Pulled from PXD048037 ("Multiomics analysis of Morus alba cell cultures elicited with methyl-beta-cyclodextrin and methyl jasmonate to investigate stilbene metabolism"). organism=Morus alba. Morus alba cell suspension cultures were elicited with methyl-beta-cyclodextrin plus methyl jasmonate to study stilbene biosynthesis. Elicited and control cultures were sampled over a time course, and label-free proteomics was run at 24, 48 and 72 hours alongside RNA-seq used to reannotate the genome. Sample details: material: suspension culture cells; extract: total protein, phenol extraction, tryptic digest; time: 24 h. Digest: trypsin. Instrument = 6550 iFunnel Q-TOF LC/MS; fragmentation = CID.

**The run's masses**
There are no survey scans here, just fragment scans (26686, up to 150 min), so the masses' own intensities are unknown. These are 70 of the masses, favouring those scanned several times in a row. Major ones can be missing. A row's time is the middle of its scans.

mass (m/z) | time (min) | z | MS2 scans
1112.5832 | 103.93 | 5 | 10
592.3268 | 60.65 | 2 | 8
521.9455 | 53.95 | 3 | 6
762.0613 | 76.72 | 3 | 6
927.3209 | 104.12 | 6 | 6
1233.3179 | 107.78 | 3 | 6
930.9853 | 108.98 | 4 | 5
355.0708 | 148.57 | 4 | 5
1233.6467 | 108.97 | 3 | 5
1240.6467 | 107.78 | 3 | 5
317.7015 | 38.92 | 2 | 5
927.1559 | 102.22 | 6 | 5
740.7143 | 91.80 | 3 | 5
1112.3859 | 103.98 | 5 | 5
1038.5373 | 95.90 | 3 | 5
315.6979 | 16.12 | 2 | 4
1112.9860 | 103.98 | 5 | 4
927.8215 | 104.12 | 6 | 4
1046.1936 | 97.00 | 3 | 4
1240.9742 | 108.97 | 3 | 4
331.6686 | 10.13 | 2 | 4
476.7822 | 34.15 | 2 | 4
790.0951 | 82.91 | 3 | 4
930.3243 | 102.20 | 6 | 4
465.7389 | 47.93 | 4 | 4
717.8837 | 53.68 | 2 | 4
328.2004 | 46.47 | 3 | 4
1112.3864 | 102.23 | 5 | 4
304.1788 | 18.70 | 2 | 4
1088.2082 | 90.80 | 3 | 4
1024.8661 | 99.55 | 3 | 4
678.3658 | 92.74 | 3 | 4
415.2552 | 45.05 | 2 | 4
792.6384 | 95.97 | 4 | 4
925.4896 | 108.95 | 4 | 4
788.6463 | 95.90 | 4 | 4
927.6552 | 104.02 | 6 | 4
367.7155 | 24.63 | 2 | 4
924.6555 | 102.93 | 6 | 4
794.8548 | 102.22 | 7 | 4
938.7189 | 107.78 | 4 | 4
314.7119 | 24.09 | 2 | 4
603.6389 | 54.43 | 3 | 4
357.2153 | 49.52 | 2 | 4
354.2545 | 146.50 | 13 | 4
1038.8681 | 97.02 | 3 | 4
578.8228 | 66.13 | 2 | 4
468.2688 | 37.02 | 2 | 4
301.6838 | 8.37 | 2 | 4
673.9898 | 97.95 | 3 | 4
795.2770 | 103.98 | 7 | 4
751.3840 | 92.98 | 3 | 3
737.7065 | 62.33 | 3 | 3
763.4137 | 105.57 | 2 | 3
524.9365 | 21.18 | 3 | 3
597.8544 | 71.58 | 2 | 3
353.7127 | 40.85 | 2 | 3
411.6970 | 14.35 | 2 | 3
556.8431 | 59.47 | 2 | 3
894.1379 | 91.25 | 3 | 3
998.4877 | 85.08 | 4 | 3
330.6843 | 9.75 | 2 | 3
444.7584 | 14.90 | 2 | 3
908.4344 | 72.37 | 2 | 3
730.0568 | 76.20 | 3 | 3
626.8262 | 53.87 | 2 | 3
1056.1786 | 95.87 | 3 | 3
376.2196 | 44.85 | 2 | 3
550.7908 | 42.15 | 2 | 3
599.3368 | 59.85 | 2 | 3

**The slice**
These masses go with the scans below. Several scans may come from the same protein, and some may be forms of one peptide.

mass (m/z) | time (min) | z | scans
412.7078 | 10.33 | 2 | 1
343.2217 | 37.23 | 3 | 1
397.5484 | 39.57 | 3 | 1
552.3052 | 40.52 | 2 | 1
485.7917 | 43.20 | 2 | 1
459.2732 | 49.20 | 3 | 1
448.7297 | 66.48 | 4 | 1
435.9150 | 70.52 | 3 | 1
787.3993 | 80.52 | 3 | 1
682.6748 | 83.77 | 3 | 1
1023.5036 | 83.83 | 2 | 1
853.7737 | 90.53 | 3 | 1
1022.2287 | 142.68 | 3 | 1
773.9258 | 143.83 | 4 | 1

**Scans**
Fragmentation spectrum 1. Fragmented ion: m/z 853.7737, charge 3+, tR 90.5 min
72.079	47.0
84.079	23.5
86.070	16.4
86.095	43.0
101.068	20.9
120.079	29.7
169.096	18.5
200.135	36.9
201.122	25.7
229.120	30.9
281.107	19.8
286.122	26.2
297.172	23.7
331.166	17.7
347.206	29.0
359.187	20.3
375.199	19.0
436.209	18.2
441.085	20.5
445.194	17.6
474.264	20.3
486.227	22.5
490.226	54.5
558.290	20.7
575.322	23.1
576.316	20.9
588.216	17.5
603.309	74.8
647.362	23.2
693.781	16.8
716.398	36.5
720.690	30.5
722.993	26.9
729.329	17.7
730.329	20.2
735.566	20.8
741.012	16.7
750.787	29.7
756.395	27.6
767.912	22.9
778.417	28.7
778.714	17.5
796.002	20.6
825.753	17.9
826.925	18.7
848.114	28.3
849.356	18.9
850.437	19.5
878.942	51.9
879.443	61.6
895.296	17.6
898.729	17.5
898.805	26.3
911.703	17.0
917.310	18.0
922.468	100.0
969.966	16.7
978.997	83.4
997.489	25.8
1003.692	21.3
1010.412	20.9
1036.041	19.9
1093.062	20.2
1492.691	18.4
Fragment matches: 647.362 (y12++) | 756.395 (y14++ +MS) | 850.437 (y16++ +TS) | 878.942 (y17++ +G) | 922.468 (y18++ +S) | 978.997 (y19++ +I) | 229.120 (b2 +VE) | 490.226 (b4 +FN) | 603.309 (b5 +I) | 716.398 (b6 +I) | 201.122 (a2) | 575.322 (a5) | 848.114 (precursor-NH3+++) | 72.079 (V immonium) | 86.095 (L/I immonium) | 120.079 (F immonium) | 879.443 (y17++ iso1)
Ranked matches: {"VEFNIISGTSMSC(cam)PHVSGIAALLR": "90%"}
From: Subtilisin-like protease (L484_008170, W9SXT6, Morus notabilis)

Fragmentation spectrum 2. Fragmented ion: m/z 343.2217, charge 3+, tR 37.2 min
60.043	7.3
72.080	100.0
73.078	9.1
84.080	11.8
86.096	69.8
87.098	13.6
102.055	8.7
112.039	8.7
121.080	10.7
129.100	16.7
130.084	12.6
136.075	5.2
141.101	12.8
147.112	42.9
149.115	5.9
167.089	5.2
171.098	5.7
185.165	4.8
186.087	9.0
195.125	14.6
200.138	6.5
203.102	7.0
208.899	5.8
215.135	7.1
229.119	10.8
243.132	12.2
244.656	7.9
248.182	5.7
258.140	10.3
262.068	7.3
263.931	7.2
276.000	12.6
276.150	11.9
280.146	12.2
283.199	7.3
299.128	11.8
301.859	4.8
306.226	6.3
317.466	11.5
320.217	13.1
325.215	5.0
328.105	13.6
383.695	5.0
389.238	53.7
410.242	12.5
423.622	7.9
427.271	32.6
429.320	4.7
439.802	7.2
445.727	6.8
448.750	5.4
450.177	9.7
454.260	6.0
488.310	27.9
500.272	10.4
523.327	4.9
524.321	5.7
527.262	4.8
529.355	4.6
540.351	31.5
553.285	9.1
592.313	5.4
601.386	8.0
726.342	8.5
Fragment matches: 147.112 (y1 +K) | 389.238 (y3 +LE) | 195.125 (y3++) | 488.310 (y4 +V) | 244.656 (y4++) | 601.386 (y5 +L) | 427.271 (b4) | 540.351 (b5 +L) | 320.217 (b6++ +V) | 130.084 (y1-NH3) | 258.140 (y2-H2O) | 141.101 (b3-H2O++) | 410.242 (b4-NH3) | 523.327 (b5-NH3) | 186.087 (GQ internal) | 243.132 (LE internal) | 72.080 (V immonium) | 84.080 (K-NH3 immonium) | 86.096 (L/I immonium) | 102.055 (E immonium) | 87.098 (L/I immonium iso1)
Ranked matches: {"KLGQLVLEK": "90%"}
From: aspartate--tRNA ligase (L484_014913, W9R9R3, Morus notabilis)

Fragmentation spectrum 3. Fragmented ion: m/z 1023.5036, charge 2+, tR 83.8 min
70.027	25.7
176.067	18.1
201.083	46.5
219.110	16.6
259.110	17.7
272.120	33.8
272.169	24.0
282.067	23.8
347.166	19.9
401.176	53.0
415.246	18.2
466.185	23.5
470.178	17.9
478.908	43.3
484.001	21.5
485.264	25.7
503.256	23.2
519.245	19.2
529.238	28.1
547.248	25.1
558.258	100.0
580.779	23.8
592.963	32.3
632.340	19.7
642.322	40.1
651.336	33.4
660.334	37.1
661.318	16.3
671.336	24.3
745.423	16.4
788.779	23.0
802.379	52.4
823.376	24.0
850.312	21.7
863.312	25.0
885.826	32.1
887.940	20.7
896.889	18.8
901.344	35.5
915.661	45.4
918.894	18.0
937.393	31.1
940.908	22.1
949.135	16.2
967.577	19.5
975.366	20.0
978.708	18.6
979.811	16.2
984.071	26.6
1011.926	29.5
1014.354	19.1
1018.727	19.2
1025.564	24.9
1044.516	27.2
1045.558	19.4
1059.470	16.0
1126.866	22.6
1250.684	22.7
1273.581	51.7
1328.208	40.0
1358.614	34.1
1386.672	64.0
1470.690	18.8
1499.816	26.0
Fragment matches: 272.169 (y2 +PR) | 558.258 (y5 +DGN) | 671.336 (y6 +L) | 802.379 (y7 +M) | 1044.516 (y9 +EL) | 1273.581 (y11 +ND) | 1386.672 (y12 +I) | 887.940 (y15++ +FQI) | 201.083 (b2 +EA) | 272.120 (b3 +A) | 547.248 (b5 +FQ) | 660.334 (b6 +I) | 401.176 (b4-H2O) | 529.238 (b5-H2O) | 642.322 (b6-H2O) | 1358.614 (b12-NH3) | 1470.690 (b13-H2O) | 347.166 (AFQ internal)
Ranked matches: {"EAAFQIINDELMLDGNPR": "99%"}
From: a variant or close relative of Glutamate decarboxylase (L484_025123, W9RAV1, Morus notabilis)

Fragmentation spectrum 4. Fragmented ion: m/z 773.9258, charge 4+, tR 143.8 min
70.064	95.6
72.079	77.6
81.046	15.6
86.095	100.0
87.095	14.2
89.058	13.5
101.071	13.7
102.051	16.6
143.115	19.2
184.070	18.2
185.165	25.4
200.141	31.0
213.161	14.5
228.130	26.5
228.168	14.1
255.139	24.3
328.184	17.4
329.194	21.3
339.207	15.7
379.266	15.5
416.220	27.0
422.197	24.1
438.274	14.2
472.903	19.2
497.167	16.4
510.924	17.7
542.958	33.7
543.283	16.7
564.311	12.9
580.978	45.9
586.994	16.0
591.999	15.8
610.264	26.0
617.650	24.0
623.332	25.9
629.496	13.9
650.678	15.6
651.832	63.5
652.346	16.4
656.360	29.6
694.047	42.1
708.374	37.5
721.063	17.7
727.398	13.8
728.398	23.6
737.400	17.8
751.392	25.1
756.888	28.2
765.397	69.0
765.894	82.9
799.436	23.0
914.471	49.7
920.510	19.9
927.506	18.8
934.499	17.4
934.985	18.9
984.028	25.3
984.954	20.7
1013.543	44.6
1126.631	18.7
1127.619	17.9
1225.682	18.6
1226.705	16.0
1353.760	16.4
Fragment matches: 329.194 (y3 +GPR) | 416.220 (y4 +S) | 728.398 (y7 +VVN) | 799.436 (y8 +A) | 914.471 (y9 +D) | 1013.543 (y10 +V) | 1126.631 (y11 +I) | 1225.682 (y12 +V) | 1353.760 (y13 +Q) | 610.264 (b5) | 651.832 (b11++) | 708.374 (b12++ +L) | 765.397 (b13++ +N) | 542.958 (b14+++ +P) | 934.499 (b16++ +IQ) | 623.332 (b16+++) | 984.028 (b17++ +V) | 656.360 (b17+++) | 694.047 (b18+++ +I) | 756.888 (b13-NH3++) | 185.165 (VI-CO internal) | 213.161 (VI internal) | 339.207 (PIQ internal) | 438.274 (LNPI internal) | 70.064 (P immonium) | 72.079 (V immonium) | 86.095 (L/I immonium) | 101.071 (Q immonium) | 765.894 (b13++ iso1)
Ranked matches: {"(fo)-HAMEIIHLLTDLNPIQVIVDAVVNSGPR": "45%"}
From: 40S ribosomal protein S5 (L484_012437, W9RQK6, Morus notabilis), if the peptide is right

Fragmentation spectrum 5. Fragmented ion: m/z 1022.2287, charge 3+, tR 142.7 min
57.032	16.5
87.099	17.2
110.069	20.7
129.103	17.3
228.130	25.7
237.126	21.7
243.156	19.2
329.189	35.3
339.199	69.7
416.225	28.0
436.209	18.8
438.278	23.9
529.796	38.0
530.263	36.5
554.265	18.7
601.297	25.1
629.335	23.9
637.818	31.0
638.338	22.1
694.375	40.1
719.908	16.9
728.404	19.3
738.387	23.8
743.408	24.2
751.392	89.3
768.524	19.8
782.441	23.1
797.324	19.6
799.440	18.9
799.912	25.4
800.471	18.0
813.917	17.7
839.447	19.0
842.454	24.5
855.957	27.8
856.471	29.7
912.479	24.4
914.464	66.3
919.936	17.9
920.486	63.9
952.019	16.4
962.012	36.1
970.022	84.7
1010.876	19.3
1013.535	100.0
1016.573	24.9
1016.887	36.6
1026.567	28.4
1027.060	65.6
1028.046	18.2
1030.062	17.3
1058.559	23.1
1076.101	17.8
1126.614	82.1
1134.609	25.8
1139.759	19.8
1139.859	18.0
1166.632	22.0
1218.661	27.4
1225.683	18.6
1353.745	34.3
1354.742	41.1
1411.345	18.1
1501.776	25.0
Fragment matches: 329.189 (y3 +GPR) | 416.225 (y4 +S) | 530.263 (y5 +N) | 629.335 (y6 +V) | 728.404 (y7 +V) | 799.440 (y8 +A) | 914.464 (y9 +D) | 1013.535 (y10 +V) | 1126.614 (y11 +I) | 1225.683 (y12 +V) | 1353.745 (y13 +Q) | 782.441 (y15++ +PI) | 529.796 (b9++) | 694.375 (b12++ +TDL) | 1501.776 (b13 +N) | 751.392 (b13++) | 799.912 (b14++ +P) | 856.471 (b15++ +I) | 920.486 (b16++ +Q) | 970.022 (b17++ +V) | 1026.567 (b18++ +I) | 1076.101 (b19++ +V) | 1218.661 (b22++ +DAV) | 1354.742 (y25-NH3++) | 339.199 (PIQ internal) | 110.069 (H immonium) | 1027.060 (b18++ iso1)
Ranked matches: {"HAMEIIHLLTDLNPIQVIVDAVVNSGPR": "99%"}
From: 40S ribosomal protein S5 (L484_012437, W9RQK6, Morus notabilis)

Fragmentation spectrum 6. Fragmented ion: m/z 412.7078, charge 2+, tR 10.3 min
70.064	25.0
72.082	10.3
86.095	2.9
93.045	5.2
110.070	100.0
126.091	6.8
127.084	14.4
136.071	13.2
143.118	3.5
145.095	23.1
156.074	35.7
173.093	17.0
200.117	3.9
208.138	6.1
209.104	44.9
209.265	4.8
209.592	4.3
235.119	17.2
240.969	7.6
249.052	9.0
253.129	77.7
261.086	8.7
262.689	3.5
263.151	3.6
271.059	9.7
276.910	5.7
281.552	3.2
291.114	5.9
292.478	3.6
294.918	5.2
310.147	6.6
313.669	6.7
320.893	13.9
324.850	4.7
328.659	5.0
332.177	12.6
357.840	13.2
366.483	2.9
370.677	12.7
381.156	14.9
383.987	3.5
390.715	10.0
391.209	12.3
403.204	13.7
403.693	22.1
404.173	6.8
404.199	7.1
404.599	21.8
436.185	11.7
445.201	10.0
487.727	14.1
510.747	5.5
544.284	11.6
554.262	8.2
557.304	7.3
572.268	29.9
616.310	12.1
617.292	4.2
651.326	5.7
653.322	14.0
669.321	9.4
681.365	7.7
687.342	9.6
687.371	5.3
Fragment matches: 156.074 (y1 +H) | 253.129 (y2 +P) | 616.310 (y5 +TYV) | 687.342 (y6 +A) | 209.104 (b2 +HA) | 310.147 (b3 +T) | 235.119 (y2-H2O) | 554.262 (b5-H2O) | 651.326 (b6-H2O) | 404.199 (precursor-NH3++) | 145.095 (AT-CO internal) | 173.093 (AT internal) | 70.064 (P immonium) | 72.082 (V immonium) | 110.070 (H immonium)
Ranked matches: {"HATYVPH": "95%"}
From: 40S ribosomal protein S5 (L484_012437, W9RQK6, Morus notabilis)

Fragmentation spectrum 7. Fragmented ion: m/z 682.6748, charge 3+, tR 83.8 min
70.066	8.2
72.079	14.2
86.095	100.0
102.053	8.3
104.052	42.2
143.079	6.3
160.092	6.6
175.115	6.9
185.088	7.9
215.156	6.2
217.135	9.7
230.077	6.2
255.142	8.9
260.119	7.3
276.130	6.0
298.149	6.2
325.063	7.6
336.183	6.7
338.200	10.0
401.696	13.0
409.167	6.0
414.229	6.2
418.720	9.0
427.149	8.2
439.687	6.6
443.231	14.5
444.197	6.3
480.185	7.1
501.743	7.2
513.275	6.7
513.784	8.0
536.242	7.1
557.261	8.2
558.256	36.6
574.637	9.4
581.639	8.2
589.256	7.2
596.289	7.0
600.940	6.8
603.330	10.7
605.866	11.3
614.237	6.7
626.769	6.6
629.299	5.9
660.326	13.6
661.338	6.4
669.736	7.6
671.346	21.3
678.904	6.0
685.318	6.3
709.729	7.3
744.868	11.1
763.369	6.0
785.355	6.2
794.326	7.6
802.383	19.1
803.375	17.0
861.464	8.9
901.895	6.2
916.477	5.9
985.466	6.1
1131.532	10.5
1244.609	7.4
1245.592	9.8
The same neutral mass as scan 3, in a different charge state and at about the same time. Recurring here: that scan's b6, y5, y6 and y7.
Fragment matches: 175.115 (y1 +R) | 443.231 (y4 +GNP) | 558.256 (y5 +D) | 671.346 (y6 +L) | 336.183 (y6++) | 802.383 (y7 +M) | 401.696 (y7++) | 660.326 (b6) | 1131.532 (b10) | 1244.609 (b11 +L) | 255.142 (y2-NH3) | 785.355 (y7-NH3) | 685.318 (y12-NH3++) | 985.466 (b9-NH3) | 102.053 (a1) | 230.077 (ND internal) | 70.066 (P immonium) | 86.095 (L/I immonium) | 104.052 (M immonium)
Ranked matches: {"EAAFQIINDELMLDGNPR": "90%"}
From: a variant or close relative of Glutamate decarboxylase (L484_025123, W9RAV1, Morus notabilis)

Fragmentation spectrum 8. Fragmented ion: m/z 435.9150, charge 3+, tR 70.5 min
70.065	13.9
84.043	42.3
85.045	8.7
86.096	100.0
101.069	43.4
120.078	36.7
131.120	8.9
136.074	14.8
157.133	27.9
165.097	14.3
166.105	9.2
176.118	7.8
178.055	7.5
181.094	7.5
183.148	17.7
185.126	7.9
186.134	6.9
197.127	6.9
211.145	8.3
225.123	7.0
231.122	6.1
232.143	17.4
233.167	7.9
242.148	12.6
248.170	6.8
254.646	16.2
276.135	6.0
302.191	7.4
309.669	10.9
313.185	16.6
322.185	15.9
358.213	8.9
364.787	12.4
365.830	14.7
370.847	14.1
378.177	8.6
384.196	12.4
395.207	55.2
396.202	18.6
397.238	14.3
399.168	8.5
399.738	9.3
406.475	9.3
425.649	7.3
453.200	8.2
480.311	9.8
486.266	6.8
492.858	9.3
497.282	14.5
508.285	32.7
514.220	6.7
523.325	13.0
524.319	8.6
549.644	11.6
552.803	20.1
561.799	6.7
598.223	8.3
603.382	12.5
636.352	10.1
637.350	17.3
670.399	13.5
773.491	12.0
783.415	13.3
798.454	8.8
Fragment matches: 232.143 (y2 +GR) | 395.207 (y3 +Y) | 508.285 (y4 +I) | 254.646 (y4++) | 636.352 (y5 +Q) | 783.415 (y6 +F) | 497.282 (y8++ +PI) | 185.126 (b2 +AL) | 313.185 (b3 +Q) | 523.325 (b5 +PI) | 670.399 (b6 +F) | 798.454 (b7 +Q) | 378.177 (y3-NH3) | 552.803 (y9-NH3++) | 157.133 (a2) | 211.145 (PI internal) | 276.135 (FQ internal) | 358.213 (PIF internal) | 70.065 (P immonium) | 86.096 (L/I immonium) | 120.078 (F immonium) | 136.074 (Y immonium)
Ranked matches: {"ALQPIFQIYGR": "99%"}
From: 4-hydroxy-4-methyl-2-oxoglutarate aldolase (L484_015139, W9SHH1, Morus notabilis)

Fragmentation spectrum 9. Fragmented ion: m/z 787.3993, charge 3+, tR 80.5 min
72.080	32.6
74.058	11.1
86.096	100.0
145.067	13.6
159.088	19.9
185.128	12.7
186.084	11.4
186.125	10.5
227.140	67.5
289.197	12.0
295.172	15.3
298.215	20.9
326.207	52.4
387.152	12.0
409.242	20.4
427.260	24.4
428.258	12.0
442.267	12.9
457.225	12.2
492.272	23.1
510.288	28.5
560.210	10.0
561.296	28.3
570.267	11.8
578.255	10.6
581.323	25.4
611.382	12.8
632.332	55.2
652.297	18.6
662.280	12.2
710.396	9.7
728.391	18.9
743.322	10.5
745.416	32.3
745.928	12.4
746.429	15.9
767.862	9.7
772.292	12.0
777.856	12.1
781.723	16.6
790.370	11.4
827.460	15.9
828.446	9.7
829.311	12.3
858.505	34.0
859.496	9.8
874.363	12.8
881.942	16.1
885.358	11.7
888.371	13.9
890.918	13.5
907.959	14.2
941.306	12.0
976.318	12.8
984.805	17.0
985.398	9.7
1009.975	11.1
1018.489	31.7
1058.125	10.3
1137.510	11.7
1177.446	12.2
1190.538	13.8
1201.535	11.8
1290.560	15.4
Fragment matches: 561.296 (y5) | 632.332 (y6 +A) | 745.416 (y7 +I) | 858.505 (y8 +L) | 227.140 (b2 +(ac)-AL) | 326.207 (b3 +V) | 427.260 (b4 +T) | 728.391 (b7 +TAE) | 827.460 (b8 +V) | 409.242 (b4-H2O) | 510.288 (b5-H2O) | 581.323 (b6-H2O) | 298.215 (a3) | 781.723 (precursor-NH3+++) | 185.128 (IA internal) | 442.267 (SQLI internal) | 72.080 (V immonium) | 86.096 (L/I immonium)
Ranked matches: {"(ac)-ALVTTAEVC(cam)DANSQLIASGELR": "90%"}
From: 4-hydroxy-4-methyl-2-oxoglutarate aldolase (L484_015139, W9SHH1, Morus notabilis)

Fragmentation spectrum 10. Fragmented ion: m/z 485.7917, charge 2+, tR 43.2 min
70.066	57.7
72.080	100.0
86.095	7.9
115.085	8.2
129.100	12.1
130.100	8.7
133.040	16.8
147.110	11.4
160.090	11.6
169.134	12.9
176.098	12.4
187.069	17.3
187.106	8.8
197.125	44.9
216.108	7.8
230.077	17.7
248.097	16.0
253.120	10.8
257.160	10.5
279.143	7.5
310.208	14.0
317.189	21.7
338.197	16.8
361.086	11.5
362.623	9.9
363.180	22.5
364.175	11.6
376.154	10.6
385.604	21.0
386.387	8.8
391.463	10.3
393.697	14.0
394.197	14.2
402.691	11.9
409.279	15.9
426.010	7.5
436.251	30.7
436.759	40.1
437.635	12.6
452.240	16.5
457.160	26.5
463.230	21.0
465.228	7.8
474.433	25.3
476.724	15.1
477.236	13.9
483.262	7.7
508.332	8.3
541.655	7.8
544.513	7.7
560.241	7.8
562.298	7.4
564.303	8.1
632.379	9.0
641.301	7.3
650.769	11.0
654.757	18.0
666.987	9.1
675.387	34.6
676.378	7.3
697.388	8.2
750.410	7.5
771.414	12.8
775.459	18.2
Fragment matches: 147.110 (y1 +K) | 463.230 (y4 +VGC(cam)) | 562.298 (y5 +V) | 675.387 (y6 +I) | 338.197 (y6++) | 436.251 (y8++ +PV) | 197.125 (b2 +VP) | 409.279 (b4 +VI) | 129.100 (y1-H2O) | 169.134 (a2) | 310.208 (PVI internal) | 70.066 (P immonium) | 72.080 (V immonium) | 86.095 (L/I immonium)
Ranked matches: {"VPVIVVGC(cam)K": "99%"}
From: Mitochondrial Rho GTPase (L484_000800, W9T1N4, Morus notabilis)

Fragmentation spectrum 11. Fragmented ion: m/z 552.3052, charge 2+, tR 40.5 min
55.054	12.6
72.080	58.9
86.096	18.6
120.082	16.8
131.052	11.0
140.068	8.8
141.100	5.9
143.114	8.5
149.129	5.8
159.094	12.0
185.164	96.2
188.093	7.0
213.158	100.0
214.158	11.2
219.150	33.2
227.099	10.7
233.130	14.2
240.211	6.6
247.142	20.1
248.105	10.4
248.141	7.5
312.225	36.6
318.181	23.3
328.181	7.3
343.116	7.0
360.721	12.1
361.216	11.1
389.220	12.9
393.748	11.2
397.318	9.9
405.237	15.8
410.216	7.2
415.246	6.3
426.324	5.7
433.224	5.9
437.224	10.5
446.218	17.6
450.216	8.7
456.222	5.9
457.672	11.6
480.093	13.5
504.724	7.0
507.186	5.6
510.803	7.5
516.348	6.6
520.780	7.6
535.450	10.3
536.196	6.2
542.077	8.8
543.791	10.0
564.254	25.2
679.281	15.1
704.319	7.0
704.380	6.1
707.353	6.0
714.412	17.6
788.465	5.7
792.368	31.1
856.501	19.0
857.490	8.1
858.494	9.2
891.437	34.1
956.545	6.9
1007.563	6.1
Fragment matches: 450.216 (y4) | 564.254 (y6 +GG) | 679.281 (y7 +D) | 792.368 (y8 +I) | 891.437 (y9 +V) | 446.218 (y9++) | 213.158 (b2 +VL) | 312.225 (b3 +V) | 437.224 (y9-H2O++) | 185.164 (a2) | 543.791 (precursor-NH3++) | 72.080 (V immonium) | 86.096 (L/I immonium)
Ranked matches: {"VLVIDGGGSMR": "90%"}
From: a variant or close relative of 4-hydroxy-4-methyl-2-oxoglutarate aldolase (L484_015139, W9SHH1, Morus notabilis)

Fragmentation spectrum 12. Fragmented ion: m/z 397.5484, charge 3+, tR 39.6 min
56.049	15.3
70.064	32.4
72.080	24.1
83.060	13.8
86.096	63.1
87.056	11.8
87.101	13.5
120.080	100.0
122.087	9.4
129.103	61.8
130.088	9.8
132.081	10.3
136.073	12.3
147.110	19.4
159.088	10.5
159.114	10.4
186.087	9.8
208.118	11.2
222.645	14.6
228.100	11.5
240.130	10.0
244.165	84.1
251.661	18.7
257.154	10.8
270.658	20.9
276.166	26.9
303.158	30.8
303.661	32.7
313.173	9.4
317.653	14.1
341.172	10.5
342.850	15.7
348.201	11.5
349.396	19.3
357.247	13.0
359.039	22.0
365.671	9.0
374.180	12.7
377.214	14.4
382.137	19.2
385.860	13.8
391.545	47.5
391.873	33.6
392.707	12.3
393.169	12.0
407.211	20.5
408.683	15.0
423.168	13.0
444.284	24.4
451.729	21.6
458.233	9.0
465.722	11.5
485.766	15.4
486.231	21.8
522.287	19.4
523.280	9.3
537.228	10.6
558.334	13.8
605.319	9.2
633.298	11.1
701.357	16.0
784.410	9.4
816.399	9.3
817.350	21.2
Fragment matches: 147.110 (y1 +K) | 244.165 (y2 +P) | 357.247 (y3 +I) | 444.284 (y4 +S) | 222.645 (y4++) | 558.334 (y5 +N) | 784.410 (y7 +PE) | 392.707 (y7++) | 458.233 (y8++ +M) | 522.287 (y9++ +K) | 276.166 (b2 +FK) | 407.211 (b3 +M) | 633.298 (b5 +PE) | 374.180 (b6++ +N) | 129.103 (y1-H2O) | 130.088 (y1-NH3) | 270.658 (y5-H2O++) | 365.671 (b6-NH3++) | 817.350 (b7-NH3) | 408.683 (b7-H2O++) | 465.722 (b8-NH3++) | 391.545 (precursor-H2O+++) | 391.873 (precursor-NH3+++) | 70.064 (P immonium) | 86.096 (L/I immonium) | 87.056 (N immonium) | 120.080 (F immonium) | 87.101 (L/I immonium iso1)
Ranked matches: {"FKMPENSIPK": "99%"}
From: a variant or close relative of Glutamate decarboxylase (L484_025123, W9RAV1, Morus notabilis)

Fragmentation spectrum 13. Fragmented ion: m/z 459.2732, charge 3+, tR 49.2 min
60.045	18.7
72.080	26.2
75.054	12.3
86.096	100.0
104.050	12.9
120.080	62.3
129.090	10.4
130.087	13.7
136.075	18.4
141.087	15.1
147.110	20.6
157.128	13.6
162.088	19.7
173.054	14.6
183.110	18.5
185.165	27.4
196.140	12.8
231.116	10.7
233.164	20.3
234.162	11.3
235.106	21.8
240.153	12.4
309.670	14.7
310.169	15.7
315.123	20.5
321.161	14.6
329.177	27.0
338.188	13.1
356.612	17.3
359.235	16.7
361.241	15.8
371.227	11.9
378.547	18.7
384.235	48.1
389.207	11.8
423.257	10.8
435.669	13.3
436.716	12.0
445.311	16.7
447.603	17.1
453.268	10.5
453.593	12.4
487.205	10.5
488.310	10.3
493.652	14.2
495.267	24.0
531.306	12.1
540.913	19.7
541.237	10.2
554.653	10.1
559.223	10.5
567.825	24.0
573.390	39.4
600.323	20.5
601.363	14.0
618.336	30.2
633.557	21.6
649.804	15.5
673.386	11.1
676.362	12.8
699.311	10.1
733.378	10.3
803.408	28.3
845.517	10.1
Fragment matches: 147.110 (y1 +K) | 361.241 (y3 +TL) | 573.390 (y5 +IV) | 845.517 (y8 +SGQ) | 423.257 (y8++) | 384.235 (b3 +RQV) | 531.306 (b4 +F) | 618.336 (b5 +S) | 309.670 (b5++) | 338.188 (b6++ +G) | 803.408 (b7 +Q) | 130.087 (y1-NH3) | 371.227 (y7-NH3++) | 600.323 (b5-H2O) | 329.177 (b6-H2O++) | 453.268 (precursor-H2O+++) | 453.593 (precursor-NH3+++) | 235.106 (FS internal) | 60.045 (S immonium) | 72.080 (V immonium) | 86.096 (L/I immonium) | 120.080 (F immonium)
Ranked matches: {"RQVFSGQIVTLK": "99%"}
From: 4-hydroxy-4-methyl-2-oxoglutarate aldolase (L484_015139, W9SHH1, Morus notabilis)

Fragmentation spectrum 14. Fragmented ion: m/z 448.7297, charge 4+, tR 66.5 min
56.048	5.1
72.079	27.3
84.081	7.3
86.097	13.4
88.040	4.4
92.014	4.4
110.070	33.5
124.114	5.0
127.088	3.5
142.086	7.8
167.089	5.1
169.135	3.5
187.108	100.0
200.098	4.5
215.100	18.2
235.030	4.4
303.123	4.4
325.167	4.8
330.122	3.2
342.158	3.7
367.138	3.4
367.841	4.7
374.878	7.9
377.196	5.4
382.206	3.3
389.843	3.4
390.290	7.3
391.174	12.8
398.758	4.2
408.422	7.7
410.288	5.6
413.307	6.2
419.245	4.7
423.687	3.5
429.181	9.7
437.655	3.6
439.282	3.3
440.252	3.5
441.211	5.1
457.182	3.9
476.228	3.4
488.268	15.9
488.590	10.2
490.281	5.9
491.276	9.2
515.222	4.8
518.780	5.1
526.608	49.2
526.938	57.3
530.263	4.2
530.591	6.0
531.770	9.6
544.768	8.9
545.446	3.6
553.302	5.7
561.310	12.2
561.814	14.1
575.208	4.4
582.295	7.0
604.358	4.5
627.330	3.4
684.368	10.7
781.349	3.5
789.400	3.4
Fragment matches: 377.196 (y3 +AMR) | 490.281 (y4 +L) | 627.330 (y5 +H) | 684.368 (y6 +G) | 561.310 (y10++) | 488.268 (y13+++ +GFH) | 789.400 (y14++ +D) | 526.608 (y14+++) | 215.100 (b2 +DV) | 441.211 (b8++) | 88.040 (a1) | 187.108 (a2) | 342.158 (GFH internal) | 457.182 (DGFH internal) | 72.079 (V immonium) | 86.097 (L/I immonium) | 110.070 (H immonium) | 526.938 (y14+++ iso1) | 561.814 (y10++ iso1)
Ranked matches: {"DVDGFHPLNIGHLAMR": "99%"}
From: Bifunctional protein FolD (L484_006559, W9RX84, Morus notabilis)

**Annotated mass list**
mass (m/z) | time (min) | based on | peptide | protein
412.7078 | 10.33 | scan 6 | HATYVPH | 40S ribosomal protein S5 (W9RQK6)
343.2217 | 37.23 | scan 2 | KLGQLVLEK | aspartate--tRNA ligase (W9R9R3)
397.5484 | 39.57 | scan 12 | FKMPENSIPK | a variant or close relative of Glutamate decarboxylase (W9RAV1)
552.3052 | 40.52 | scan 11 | VLVIDGGGSMR | a variant or close relative of 4-hydroxy-4-methyl-2-oxoglutarate aldolase (W9SHH1)
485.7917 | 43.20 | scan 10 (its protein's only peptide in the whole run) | VPVIVVGC(cam)K | Mitochondrial Rho GTPase (W9T1N4) (rests on one peptide)
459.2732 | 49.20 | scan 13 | RQVFSGQIVTLK | 4-hydroxy-4-methyl-2-oxoglutarate aldolase (W9SHH1)
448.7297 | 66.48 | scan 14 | DVDGFHPLNIGHLAMR | Bifunctional protein FolD (W9RX84)
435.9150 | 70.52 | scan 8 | ALQPIFQIYGR | 4-hydroxy-4-methyl-2-oxoglutarate aldolase (W9SHH1)
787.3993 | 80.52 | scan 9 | (ac)-ALVTTAEVC(cam)DANSQLIASGELR | 4-hydroxy-4-methyl-2-oxoglutarate aldolase (W9SHH1)
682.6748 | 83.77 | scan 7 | EAAFQIINDELMLDGNPR | a variant or close relative of Glutamate decarboxylase (W9RAV1)
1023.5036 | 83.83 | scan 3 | EAAFQIINDELMLDGNPR | a variant or close relative of Glutamate decarboxylase (W9RAV1)
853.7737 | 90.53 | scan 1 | VEFNIISGTSMSC(cam)PHVSGIAALLR | Subtilisin-like protease (W9SXT6)
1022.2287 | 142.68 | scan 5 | HAMEIIHLLTDLNPIQVIVDAVVNSGPR | 40S ribosomal protein S5 (W9RQK6)
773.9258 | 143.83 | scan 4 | (fo)-HAMEIIHLLTDLNPIQVIVDAVVNSGPR (only a guess) | 40S ribosomal protein S5 (W9RQK6), if the peptide is right

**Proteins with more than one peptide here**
- Scans 3, 7 and 12: 2 peptides of Glutamate decarboxylase (L484_025123, W9RAV1, Morus notabilis) or of its close relatives.
- Scans 5 and 6: 2 peptides of 40S ribosomal protein S5 (L484_012437, W9RQK6, Morus notabilis). These scans cover residues 45-51 and 95-122 of its 204 residues. Scan 4 may belong here too.
- Scans 8, 9, 11 and 13: 4 peptides of 4-hydroxy-4-methyl-2-oxoglutarate aldolase (L484_015139, W9SHH1, Morus notabilis) or of its close relatives.